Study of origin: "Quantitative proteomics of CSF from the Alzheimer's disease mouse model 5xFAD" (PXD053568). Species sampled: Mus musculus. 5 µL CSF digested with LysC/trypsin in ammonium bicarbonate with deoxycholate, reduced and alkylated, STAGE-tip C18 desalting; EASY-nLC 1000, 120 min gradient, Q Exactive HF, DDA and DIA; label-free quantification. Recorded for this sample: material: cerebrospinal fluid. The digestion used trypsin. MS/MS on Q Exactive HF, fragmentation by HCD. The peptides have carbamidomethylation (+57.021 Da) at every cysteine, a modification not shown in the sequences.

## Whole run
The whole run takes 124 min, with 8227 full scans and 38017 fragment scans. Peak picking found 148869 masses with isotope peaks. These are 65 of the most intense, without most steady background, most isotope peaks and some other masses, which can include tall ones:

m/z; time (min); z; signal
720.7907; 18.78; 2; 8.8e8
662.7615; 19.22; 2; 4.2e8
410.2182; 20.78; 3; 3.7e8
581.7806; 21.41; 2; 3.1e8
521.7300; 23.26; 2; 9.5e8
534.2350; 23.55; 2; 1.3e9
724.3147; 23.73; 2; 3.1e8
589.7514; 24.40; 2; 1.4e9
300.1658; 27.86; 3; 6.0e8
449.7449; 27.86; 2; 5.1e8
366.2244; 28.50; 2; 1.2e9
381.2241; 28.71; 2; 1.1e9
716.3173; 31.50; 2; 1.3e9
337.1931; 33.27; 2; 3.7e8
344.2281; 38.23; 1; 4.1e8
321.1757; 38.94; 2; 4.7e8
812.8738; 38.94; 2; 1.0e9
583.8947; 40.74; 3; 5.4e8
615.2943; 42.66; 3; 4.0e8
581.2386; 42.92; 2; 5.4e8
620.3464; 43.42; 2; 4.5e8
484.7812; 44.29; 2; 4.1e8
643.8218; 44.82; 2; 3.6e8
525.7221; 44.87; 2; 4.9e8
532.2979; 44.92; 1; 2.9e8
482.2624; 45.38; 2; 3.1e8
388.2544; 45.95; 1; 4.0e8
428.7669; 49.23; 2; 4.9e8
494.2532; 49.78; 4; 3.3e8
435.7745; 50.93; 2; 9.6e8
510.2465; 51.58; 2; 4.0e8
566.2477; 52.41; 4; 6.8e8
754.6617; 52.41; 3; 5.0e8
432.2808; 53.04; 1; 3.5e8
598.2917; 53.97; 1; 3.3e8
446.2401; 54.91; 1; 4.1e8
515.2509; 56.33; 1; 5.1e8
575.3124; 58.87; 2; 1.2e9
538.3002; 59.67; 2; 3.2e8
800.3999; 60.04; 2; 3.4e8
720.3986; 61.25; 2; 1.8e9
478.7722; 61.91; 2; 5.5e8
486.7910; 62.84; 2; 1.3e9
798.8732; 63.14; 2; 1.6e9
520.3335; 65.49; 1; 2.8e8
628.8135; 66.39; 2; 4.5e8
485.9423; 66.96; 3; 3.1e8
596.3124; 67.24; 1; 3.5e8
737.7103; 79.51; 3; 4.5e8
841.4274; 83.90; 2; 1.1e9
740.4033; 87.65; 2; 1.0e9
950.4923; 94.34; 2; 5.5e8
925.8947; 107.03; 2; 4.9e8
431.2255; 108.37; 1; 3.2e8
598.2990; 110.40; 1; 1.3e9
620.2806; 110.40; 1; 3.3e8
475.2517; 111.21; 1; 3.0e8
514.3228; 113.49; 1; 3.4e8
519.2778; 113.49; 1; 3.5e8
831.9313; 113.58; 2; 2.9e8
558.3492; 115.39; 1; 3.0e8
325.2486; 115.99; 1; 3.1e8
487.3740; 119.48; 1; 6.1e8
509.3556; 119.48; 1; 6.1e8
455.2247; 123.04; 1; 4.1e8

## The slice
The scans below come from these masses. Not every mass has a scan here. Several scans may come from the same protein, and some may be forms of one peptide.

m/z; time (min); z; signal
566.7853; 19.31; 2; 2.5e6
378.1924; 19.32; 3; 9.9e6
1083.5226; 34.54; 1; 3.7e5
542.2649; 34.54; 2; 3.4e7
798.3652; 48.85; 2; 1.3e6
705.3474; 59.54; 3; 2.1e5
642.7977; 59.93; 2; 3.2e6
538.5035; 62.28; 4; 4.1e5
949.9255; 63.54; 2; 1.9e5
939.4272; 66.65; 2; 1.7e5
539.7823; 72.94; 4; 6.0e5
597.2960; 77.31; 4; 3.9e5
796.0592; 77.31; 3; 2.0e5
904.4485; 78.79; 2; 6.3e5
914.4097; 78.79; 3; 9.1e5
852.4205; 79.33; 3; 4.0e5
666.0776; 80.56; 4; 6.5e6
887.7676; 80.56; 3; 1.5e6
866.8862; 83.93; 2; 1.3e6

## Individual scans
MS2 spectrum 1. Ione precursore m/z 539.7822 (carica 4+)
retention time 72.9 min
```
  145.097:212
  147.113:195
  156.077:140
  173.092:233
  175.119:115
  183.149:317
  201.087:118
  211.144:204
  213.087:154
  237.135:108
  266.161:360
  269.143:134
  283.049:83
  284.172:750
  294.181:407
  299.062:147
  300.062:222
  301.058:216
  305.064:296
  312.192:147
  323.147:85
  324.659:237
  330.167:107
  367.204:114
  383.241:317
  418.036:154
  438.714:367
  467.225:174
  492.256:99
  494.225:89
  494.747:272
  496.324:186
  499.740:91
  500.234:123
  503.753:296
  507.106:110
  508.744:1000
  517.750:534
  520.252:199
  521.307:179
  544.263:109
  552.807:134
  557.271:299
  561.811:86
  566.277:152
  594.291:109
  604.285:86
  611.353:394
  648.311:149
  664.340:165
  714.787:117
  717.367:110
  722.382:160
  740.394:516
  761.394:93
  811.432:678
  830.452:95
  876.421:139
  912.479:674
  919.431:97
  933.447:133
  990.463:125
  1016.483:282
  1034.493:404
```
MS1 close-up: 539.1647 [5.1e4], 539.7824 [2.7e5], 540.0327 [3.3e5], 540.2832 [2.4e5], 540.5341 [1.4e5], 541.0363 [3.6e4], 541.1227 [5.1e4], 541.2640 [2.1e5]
Shortlist:
1. PDGLHQLDGTPLTAEDIVHK (confidence 0.99)
Fragment matches:
147.113 y1 +K
284.172 y2 +H
383.241 y3 +V
496.324 y4 +I
611.353 y5 +D
740.394 y6 +E
811.432 y7 +A
912.479 y8 +T
561.811 y10 2+ +PL
213.087 b2 +PD
520.252 b5 +GLH
648.311 b6 +Q
324.659 b6 2+
761.394 b7 +L
876.421 b8 +D
438.714 b8 2+
933.447 b9 +G
467.225 b9 2+
1034.493 b10 +T
517.750 b10 2+
566.277 b11 2+ +P
266.161 y2-H2O
722.382 y6-H2O
552.807 y10-H2O 2+
1016.483 b10-H2O
508.744 b10-H2O 2+
557.271 b11-H2O 2+
664.340 b13-H2O 2+
492.256 a5
145.097 int(TA-CO)
173.092 int(TA)
183.149 int(PL-CO)
201.087 int(AE)
211.144 int(PL)
237.135 int(VH)
294.181 int(TPL-H2O)
312.192 int(TPL)

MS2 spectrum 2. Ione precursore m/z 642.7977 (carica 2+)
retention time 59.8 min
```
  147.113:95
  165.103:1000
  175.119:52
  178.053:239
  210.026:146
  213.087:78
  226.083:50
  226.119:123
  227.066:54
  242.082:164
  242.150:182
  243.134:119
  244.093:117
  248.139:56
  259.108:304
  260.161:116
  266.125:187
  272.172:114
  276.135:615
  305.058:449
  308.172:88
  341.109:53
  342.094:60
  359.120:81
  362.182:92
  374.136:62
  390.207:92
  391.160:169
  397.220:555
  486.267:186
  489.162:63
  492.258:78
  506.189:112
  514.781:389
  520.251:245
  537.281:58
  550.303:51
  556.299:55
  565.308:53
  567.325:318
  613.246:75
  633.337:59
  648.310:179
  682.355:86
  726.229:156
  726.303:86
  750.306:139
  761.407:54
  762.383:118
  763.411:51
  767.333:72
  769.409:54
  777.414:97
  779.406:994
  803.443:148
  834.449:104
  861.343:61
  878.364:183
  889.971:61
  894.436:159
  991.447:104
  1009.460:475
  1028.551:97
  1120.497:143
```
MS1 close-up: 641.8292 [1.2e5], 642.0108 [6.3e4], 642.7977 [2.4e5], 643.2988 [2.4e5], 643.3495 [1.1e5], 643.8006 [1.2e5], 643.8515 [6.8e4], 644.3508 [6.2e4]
Shortlist:
1. FQDDPDGLHQL (confidence 0.99)
Fragment matches:
260.161 y2 +QL
397.220 y3 +H
567.325 y5 +GL
682.355 y6 +D
779.406 y7 +P
390.207 y7 2+
894.436 y8 +D
1009.460 y9 +D
276.135 b2 +FQ
391.160 b3 +D
506.189 b4 +D
242.150 y2-H2O
243.134 y2-NH3
550.303 y5-NH3
762.383 y7-NH3
991.447 y9-H2O
1120.497 y10-NH3
259.108 b2-NH3
374.136 b3-NH3
489.162 b4-NH3
248.139 a2
213.087 int(DP)
244.093 int(QD)
266.125 int(HQ)
308.172 int(GLH)
359.120 int(QDD)
520.251 int(PDGLH)
648.310 int(PDGLHQ)

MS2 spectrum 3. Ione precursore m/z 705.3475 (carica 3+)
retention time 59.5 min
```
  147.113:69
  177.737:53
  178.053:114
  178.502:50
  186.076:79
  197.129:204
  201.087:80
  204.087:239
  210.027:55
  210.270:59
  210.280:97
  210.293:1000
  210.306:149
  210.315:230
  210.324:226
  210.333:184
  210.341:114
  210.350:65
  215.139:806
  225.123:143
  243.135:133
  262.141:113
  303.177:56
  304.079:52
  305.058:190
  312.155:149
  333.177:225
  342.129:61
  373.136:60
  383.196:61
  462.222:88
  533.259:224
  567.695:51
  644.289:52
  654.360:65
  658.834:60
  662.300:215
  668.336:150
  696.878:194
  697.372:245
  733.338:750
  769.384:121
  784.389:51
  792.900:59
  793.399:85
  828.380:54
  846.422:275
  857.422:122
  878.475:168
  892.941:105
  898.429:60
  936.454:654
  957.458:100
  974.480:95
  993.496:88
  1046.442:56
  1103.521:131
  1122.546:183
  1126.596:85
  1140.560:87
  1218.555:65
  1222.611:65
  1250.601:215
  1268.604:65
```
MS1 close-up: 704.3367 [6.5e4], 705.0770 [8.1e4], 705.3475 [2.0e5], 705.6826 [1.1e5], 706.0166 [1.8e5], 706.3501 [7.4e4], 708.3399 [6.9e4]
Shortlist:
1. ELSAERPLN(deam)EQIAEAEADK (confidence 0.99)
Fragment matches:
147.113 y1 +K
262.141 y2 +D
333.177 y3 +A
462.222 y4 +E
533.259 y5 +A
662.300 y6 +E
733.338 y7 +A
846.422 y8 +I
974.480 y9 +Q
1103.521 y10 +E
1218.555 y11 +N(deam)
792.900 y14 2+ +RPL
857.422 y15 2+ +E
892.941 y16 2+ +A
936.454 y17 2+ +S
243.135 b2 +EL
1140.560 b10
1268.604 b11 +Q
644.289 y6-H2O
957.458 y9-NH3
784.389 y14-NH3 2+
225.123 b2-H2O
312.155 b3-H2O
383.196 b4-H2O
668.336 b6-H2O
878.475 b8-H2O
993.496 b9-H2O
1122.546 b10-H2O
1250.601 b11-H2O
215.139 a2
201.087 int(AE)
373.136 int(N(deam)EQ)
793.399 y14 2+ M+1

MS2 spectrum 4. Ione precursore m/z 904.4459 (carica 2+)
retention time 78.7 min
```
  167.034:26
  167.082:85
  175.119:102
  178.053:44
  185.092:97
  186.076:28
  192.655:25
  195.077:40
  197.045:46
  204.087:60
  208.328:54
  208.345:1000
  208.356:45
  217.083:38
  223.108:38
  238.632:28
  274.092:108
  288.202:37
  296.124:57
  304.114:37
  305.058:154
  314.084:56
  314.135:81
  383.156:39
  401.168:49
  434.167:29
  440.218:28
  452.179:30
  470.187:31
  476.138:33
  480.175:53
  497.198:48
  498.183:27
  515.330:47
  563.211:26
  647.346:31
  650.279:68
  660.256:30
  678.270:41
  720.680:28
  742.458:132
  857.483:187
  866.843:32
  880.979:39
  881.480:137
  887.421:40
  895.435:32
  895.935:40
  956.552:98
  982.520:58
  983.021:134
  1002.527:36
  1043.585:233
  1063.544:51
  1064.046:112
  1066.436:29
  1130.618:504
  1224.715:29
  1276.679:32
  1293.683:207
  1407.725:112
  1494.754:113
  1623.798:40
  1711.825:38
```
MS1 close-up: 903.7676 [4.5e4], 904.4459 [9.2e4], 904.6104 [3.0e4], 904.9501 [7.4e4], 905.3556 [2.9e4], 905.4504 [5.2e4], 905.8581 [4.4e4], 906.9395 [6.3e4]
Shortlist:
1. PSESNYSSVDNLNLLR (confidence 0.99)
Fragment matches:
175.119 y1 +R
288.202 y2 +L
515.330 y4 +NL
742.458 y6 +NL
857.483 y7 +D
956.552 y8 +V
1043.585 y9 +S
1130.618 y10 +S
1293.683 y11 +Y
647.346 y11 2+
1407.725 y12 +N
1494.754 y13 +S
1623.798 y14 +E
185.092 b2 +PS
314.135 b3 +E
401.168 b4 +S
678.270 b6 +NY
1066.436 b10
167.082 b2-H2O
296.124 b3-H2O
383.156 b4-H2O
497.198 b5-H2O
498.183 b5-NH3
650.279 a6
895.435 prec-H2O 2+
895.935 prec-NH3 2+
217.083 int(SE)
304.114 int(SES)
452.179 int(SNYS)

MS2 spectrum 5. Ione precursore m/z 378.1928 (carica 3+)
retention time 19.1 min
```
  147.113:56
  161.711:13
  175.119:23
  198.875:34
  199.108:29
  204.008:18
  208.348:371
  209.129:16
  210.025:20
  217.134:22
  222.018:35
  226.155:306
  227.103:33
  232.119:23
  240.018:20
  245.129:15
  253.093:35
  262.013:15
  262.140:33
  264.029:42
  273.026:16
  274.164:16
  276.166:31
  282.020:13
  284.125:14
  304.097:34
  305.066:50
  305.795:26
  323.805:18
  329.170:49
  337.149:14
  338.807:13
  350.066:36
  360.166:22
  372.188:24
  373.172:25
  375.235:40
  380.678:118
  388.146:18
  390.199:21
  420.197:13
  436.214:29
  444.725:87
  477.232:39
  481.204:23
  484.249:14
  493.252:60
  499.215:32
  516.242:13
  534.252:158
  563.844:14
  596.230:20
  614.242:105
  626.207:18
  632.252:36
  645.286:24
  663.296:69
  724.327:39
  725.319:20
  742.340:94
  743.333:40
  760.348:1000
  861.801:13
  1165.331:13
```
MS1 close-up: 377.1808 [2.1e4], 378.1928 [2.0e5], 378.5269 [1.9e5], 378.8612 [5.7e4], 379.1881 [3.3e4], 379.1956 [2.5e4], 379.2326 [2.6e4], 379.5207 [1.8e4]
Shortlist:
1. FPKPEGSQDK (confidence 0.99)
Fragment matches:
147.113 y1 +K
262.140 y2 +D
390.199 y3 +Q
477.232 y4 +S
534.252 y5 +G
663.296 y6 +E
760.348 y7 +P
380.678 y7 2+
444.725 y8 2+ +K
493.252 y9 2+ +P
329.170 y9 3+
245.129 b2 +FP
372.188 b7 2+
373.172 y3-NH3
516.242 y5-H2O
645.286 y6-H2O
742.340 y7-H2O
484.249 y9-H2O 2+
217.134 a2
199.108 int(PE-CO)
226.155 int(PK)
227.103 int(PE)
284.125 int(PEG)
388.146 int(GSQD)
499.215 int(PEGSQ)
614.242 int(PEGSQD)

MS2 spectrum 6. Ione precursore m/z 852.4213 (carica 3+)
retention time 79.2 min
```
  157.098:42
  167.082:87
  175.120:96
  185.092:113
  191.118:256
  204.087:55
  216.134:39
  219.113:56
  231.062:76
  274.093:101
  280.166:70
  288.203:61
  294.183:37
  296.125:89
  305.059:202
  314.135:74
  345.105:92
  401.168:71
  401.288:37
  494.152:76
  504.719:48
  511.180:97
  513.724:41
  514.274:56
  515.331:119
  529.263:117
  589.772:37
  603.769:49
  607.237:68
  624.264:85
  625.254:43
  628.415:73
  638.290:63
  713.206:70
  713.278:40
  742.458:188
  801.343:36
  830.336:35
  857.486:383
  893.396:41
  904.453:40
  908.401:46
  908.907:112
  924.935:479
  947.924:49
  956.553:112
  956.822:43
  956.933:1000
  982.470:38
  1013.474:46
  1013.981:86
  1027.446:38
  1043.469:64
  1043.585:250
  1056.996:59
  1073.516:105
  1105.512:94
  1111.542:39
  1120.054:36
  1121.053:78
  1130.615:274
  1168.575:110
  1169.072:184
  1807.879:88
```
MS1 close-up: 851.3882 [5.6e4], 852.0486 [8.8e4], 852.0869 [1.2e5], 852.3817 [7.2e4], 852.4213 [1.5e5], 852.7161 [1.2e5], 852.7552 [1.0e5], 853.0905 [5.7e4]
Shortlist:
1. AFPSESKPSESNYSSVDNLNLLR via the M+1 peak (confidence 0.99)
Fragment matches:
175.120 y1 +R
288.203 y2 +L
401.288 y3 +L
515.331 y4 +N
628.415 y5 +L
742.458 y6 +N
857.486 y7 +D
956.553 y8 +V
1043.585 y9 +S
1130.615 y10 +S
1807.879 y16
904.453 y16 2+
1120.054 y20 2+
1168.575 y21 2+ +P
219.113 b2 +AF
1111.542 y20-NH3 2+
1043.469 b10-NH3
191.118 a2
296.125 int(PSE-H2O)
314.135 int(PSE)
401.168 int(PSES)
529.263 int(PSESK)
1169.072 y21 2+ M+1

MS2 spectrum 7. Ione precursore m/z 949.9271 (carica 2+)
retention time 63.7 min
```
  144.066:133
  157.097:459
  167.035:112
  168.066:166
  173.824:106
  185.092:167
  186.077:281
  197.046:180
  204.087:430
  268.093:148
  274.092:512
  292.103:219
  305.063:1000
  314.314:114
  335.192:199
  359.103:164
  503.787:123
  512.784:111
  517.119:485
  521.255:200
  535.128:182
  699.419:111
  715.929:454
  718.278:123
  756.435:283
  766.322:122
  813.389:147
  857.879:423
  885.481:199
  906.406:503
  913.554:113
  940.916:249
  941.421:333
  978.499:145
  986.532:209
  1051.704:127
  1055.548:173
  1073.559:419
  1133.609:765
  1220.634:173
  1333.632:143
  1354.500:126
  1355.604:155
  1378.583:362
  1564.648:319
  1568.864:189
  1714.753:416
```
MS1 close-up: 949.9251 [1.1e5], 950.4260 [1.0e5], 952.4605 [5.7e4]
Shortlist:
1. SPPFDNQLNVEDADSTK plus a sodium ion in place of a proton (+21.982 Da), site not determined (confidence 0.40)
Fragment matches:
335.192 y3 +STK
521.255 y5 +AD
1355.604 y12
1714.753 y15 +PFD
857.879 y15 2+
906.406 y16 2+ +P
185.092 b2 +SP
1378.583 b12
1564.648 b14 +AD
157.097 a2
940.916 prec-H2O 2+
941.421 prec-H2O 2+ M+1

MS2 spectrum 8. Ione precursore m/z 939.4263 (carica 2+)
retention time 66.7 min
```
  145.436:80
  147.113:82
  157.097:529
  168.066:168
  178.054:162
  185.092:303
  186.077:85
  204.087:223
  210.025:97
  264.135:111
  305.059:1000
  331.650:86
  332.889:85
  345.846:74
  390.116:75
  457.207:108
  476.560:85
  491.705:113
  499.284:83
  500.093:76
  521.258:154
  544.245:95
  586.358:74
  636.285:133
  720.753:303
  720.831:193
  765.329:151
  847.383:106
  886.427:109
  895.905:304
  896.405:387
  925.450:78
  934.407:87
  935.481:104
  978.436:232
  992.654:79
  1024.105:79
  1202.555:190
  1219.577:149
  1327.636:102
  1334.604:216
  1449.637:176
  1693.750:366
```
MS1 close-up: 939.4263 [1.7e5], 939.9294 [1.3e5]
Shortlist:
1. SPPFDN(deam)QLNVEDADSTK (confidence 0.98)
Fragment matches:
147.113 y1 +K
521.258 y5
636.285 y6 +D
765.329 y7 +E
978.436 y9 +NV
1219.577 y11 +QL
1334.604 y12 +N(deam)
1449.637 y13 +D
1693.750 y15 +PF
847.383 y15 2+
895.905 y16 2+ +P
185.092 b2 +SP
544.245 b5 +PFD
1202.555 y11-NH3
264.135 b3-H2O
157.097 a2
457.207 int(PPFD)
896.405 y16 2+ M+1

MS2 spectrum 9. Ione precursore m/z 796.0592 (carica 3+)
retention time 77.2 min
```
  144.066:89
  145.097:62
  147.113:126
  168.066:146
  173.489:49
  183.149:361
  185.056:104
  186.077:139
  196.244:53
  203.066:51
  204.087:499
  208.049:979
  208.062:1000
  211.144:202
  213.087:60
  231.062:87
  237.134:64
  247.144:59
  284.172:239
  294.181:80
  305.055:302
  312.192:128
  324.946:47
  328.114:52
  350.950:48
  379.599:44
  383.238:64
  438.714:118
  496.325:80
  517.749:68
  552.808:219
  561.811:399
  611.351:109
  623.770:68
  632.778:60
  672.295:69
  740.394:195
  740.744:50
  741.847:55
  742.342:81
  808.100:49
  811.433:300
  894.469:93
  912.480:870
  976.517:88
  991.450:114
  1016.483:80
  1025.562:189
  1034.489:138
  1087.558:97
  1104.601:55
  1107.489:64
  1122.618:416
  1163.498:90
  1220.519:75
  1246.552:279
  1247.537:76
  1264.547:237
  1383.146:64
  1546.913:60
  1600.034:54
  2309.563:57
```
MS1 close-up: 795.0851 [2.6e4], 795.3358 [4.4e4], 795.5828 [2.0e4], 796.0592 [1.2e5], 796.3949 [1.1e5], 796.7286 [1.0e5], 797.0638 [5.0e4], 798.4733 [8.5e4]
Compared with scan 1, the neutral mass is about 230.06 Da heavier. Shared peaks include that scan's y2, y3, y4, y5, y6, y7, y8 and y10 2+. Shifted by that mass, divided by the ion's charge: that scan's b7 to 991.450 (b9 here), b9 to 1163.498 (b11 here), b10 to 1264.547 (b12 here), b10 2+ to 632.778 (b12 2+ here).
Shortlist:
1. DDPDGLHQLDGTPLTAEDIVHK (confidence 0.99)
Fragment matches:
147.113 y1 +K
284.172 y2 +H
383.238 y3 +V
496.325 y4 +I
611.351 y5 +D
740.394 y6 +E
811.433 y7 +A
912.480 y8 +T
1025.562 y9 +L
1122.618 y10 +P
561.811 y10 2+
231.062 b2 +DD
328.114 b3 +P
991.450 b9
1163.498 b11 +DG
1264.547 b12 +T
632.778 b12 2+
894.469 y8-H2O
1104.601 y10-H2O
552.808 y10-H2O 2+
623.770 b12-H2O 2+
672.295 b13-H2O 2+
203.066 a2
183.149 int(PL-CO)
211.144 int(PL)
213.087 int(DP)
237.134 int(VH)
294.181 int(TPL-H2O)
312.192 int(TPL)

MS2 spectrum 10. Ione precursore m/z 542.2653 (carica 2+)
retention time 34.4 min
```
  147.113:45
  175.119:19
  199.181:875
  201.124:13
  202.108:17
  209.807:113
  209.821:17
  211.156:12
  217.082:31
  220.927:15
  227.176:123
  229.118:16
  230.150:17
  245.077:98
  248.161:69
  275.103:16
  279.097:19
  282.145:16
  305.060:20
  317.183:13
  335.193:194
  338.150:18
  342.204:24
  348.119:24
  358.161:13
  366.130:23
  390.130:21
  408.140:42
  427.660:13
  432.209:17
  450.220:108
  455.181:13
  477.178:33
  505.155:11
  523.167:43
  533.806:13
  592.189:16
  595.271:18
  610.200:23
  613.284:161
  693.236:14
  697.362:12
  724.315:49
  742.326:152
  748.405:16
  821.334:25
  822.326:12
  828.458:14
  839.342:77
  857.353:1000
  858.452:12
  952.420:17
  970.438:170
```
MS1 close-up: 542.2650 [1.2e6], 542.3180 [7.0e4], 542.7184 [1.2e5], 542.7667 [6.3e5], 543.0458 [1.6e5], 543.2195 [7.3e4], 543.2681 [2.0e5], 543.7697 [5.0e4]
Shortlist:
1. LIDEYDSTK (confidence 0.99)
Fragment matches:
147.113 y1 +K
248.161 y2 +T
335.193 y3 +S
450.220 y4 +D
613.284 y5 +Y
742.326 y6 +E
857.353 y7 +D
970.438 y8 +I
227.176 b2 +LI
342.204 b3 +D
230.150 y2-H2O
317.183 y3-H2O
432.209 y4-H2O
595.271 y5-H2O
724.315 y6-H2O
839.342 y7-H2O
952.420 y8-H2O
199.181 a2
201.124 int(ID-CO)
217.082 int(DE-CO)
229.118 int(ID)
245.077 int(DE)
279.097 int(YD)
348.119 int(YDS-H2O)
358.161 int(IDE)
366.130 int(YDS)
390.130 int(DEY-H2O)
408.140 int(DEY)
523.167 int(DEYD)

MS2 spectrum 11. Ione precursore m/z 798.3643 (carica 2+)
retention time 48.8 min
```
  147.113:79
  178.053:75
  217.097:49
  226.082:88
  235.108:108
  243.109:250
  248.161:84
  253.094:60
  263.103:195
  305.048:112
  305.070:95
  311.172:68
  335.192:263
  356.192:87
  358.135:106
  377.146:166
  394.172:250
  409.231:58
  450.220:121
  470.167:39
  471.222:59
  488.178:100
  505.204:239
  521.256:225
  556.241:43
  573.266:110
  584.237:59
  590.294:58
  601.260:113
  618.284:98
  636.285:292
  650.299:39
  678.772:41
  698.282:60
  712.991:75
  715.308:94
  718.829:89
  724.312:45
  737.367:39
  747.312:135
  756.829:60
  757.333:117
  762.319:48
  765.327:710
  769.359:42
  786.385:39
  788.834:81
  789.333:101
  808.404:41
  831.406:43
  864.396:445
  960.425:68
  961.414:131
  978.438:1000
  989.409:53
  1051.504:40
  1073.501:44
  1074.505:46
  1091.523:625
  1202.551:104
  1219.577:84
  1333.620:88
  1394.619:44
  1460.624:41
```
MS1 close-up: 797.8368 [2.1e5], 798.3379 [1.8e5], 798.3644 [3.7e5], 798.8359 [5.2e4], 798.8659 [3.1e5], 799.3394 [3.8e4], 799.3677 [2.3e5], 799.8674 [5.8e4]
Relative to scan 8, the neutral mass is about 282.12 Da lighter. Shared peaks include scan 8's y1, y5, y6, y7, y9 and y11.
Shortlist:
1. FDNQLNVEDADSTK (confidence 0.99)
Fragment matches:
147.113 y1 +K
248.161 y2 +T
335.192 y3 +S
450.220 y4 +D
521.256 y5 +A
636.285 y6 +D
765.327 y7 +E
864.396 y8 +V
978.438 y9 +N
1091.523 y10 +L
1219.577 y11 +Q
1333.620 y12 +N
263.103 b2 +FD
377.146 b3 +N
505.204 b4 +Q
618.284 b5 +L
831.406 b7 +NV
747.312 y7-H2O
961.414 y9-NH3
1074.505 y10-NH3
1202.551 y11-NH3
488.178 b4-NH3
601.260 b5-NH3
715.308 b6-NH3
235.108 a2
590.294 a5
243.109 int(NQ)
356.192 int(NQL)
358.135 int(DNQ)
471.222 int(DNQL)

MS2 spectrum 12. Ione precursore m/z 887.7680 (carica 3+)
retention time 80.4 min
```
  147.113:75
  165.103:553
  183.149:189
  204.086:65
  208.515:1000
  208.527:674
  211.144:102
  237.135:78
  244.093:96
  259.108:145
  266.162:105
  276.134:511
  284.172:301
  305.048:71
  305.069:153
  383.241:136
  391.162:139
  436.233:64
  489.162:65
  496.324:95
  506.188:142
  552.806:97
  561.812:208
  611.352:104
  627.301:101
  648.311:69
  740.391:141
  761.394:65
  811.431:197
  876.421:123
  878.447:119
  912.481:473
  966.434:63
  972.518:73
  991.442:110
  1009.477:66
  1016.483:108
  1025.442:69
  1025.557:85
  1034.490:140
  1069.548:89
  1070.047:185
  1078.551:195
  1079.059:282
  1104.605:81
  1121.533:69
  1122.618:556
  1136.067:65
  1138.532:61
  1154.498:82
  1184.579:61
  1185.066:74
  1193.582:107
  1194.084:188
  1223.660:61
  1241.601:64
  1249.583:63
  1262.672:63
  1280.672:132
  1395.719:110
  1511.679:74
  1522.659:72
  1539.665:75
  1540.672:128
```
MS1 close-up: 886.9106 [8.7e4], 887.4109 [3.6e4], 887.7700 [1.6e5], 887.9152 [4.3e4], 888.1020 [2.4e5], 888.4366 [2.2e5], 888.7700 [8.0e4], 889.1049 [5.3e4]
Relative to scan 9, the neutral mass is about 275.13 Da heavier. Shared peaks include that scan's y4, y5, y6, y7, y8, y9, y10 and y10 2+. Shifted by that mass: scan 9's b2 to 506.188 (b4 here), b12 to 1539.665 (b14 here).
Shortlist:
1. FQDDPDGLHQLDGTPLTAEDIVHK (confidence 0.99)
Fragment matches:
147.113 y1 +K
284.172 y2 +H
383.241 y3 +V
496.324 y4 +I
611.352 y5 +D
740.391 y6 +E
811.431 y7 +A
912.481 y8 +T
1025.557 y9 +L
1122.618 y10 +P
561.812 y10 2+
1223.660 y11 +T
1395.719 y13 +DG
972.518 y18 2+
1078.551 y20 2+ +PD
1136.067 y21 2+ +D
1193.582 y22 2+ +D
276.134 b2 +FQ
391.162 b3 +D
506.188 b4 +D
1025.442 b9
1539.665 b14
266.162 y2-H2O
1104.605 y10-H2O
552.806 y10-H2O 2+
1262.672 y12-H2O
878.447 y16-H2O 2+
1069.548 y20-H2O 2+
1070.047 y20-NH3 2+
1184.579 y22-H2O 2+
1185.066 y22-NH3 2+
259.108 b2-NH3
489.162 b4-NH3
1522.659 b14-NH3
1249.583 b23-NH3 2+
1511.679 a14
183.149 int(PL-CO)
211.144 int(PL)
237.135 int(VH)
244.093 int(QD)
436.233 int(GLHQ)
627.301 int(PLTAED)
648.311 int(PDGLHQ)
1079.059 y20 2+ M+1
1194.084 y22 2+ M+1
1540.672 b14 M+1

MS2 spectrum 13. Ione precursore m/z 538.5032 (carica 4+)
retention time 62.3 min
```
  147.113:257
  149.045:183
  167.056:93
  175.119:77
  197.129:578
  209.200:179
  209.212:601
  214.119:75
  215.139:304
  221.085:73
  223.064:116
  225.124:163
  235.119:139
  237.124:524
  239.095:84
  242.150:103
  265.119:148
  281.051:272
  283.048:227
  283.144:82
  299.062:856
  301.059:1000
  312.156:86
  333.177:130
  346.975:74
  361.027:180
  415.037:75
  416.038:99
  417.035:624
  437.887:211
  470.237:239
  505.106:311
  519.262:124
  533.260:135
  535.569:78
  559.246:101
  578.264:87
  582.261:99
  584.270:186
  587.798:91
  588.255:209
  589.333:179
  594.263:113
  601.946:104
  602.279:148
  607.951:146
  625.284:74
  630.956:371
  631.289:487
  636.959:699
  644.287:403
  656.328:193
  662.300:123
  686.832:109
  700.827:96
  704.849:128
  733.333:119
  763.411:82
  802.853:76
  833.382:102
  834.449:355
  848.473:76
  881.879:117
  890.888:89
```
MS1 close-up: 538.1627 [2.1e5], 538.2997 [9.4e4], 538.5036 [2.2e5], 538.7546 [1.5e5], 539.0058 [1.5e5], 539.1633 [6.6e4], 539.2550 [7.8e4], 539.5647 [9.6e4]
Shortlist:
1. ELSAERPLNEQIAEAEADK, carrying a calcium ion in place of two protons (+37.947 Da) at an undetermined site (confidence 0.40)
Fragment matches:
147.113 y1 +K
333.177 y3 +AD
533.260 y5 +AE
662.300 y6 +E
733.333 y7 +A
584.270 y15 3+
607.951 y16 3+ +A
636.959 y17 3+ +S
644.287 y6-H2O
225.124 b2-H2O
312.156 b3-H2O
700.827 b12-H2O 2+
215.139 a2

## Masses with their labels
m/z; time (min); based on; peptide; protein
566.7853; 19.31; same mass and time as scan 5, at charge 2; FPKPEGSQDK; Scg3
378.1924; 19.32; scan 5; FPKPEGSQDK; Scg3
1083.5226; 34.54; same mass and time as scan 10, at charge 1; LIDEYDSTK; Scg3
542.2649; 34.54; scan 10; LIDEYDSTK; Scg3
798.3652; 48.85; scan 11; FDNQLNVEDADSTK; Scg3
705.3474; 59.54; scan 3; ELSAERPLN(deam)EQIAEAEADK; Scg3
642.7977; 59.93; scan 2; FQDDPDGLHQL; Scg3
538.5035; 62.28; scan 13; ELSAERPLNEQIAEAEADK with a calcium ion in place of two protons (+37.947 Da) (unlocalised) (only a guess); Scg3, if the peptide is right
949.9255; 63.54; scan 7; SPPFDNQLNVEDADSTK + a sodium ion in place of a proton (+21.982 Da) (site open) (only a guess); Scg3, if the peptide is right
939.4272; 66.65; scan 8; SPPFDN(deam)QLNVEDADSTK; Scg3
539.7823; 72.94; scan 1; PDGLHQLDGTPLTAEDIVHK; Scg3
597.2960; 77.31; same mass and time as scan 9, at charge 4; DDPDGLHQLDGTPLTAEDIVHK; Scg3
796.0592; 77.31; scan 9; DDPDGLHQLDGTPLTAEDIVHK; Scg3
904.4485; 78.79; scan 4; PSESNYSSVDNLNLLR; Scg3
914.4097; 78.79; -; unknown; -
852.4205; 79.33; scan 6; AFPSESKPSESNYSSVDNLNLLR via the M+1 peak; Scg3
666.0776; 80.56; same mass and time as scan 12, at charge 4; FQDDPDGLHQLDGTPLTAEDIVHK; Scg3
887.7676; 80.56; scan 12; FQDDPDGLHQLDGTPLTAEDIVHK; Scg3
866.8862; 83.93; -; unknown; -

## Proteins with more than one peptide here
- Scans 1, 2, 3, 4, 5, 6, 8, 9, 10, 11 and 12: 11 peptides of Secretogranin-3 (Scg3, P47867). These scans cover residues 23-32, 38-56, 60-82, 99-115, 119-127 and 134-157 of its 471 residues. Scans 7 and 13 may belong here too.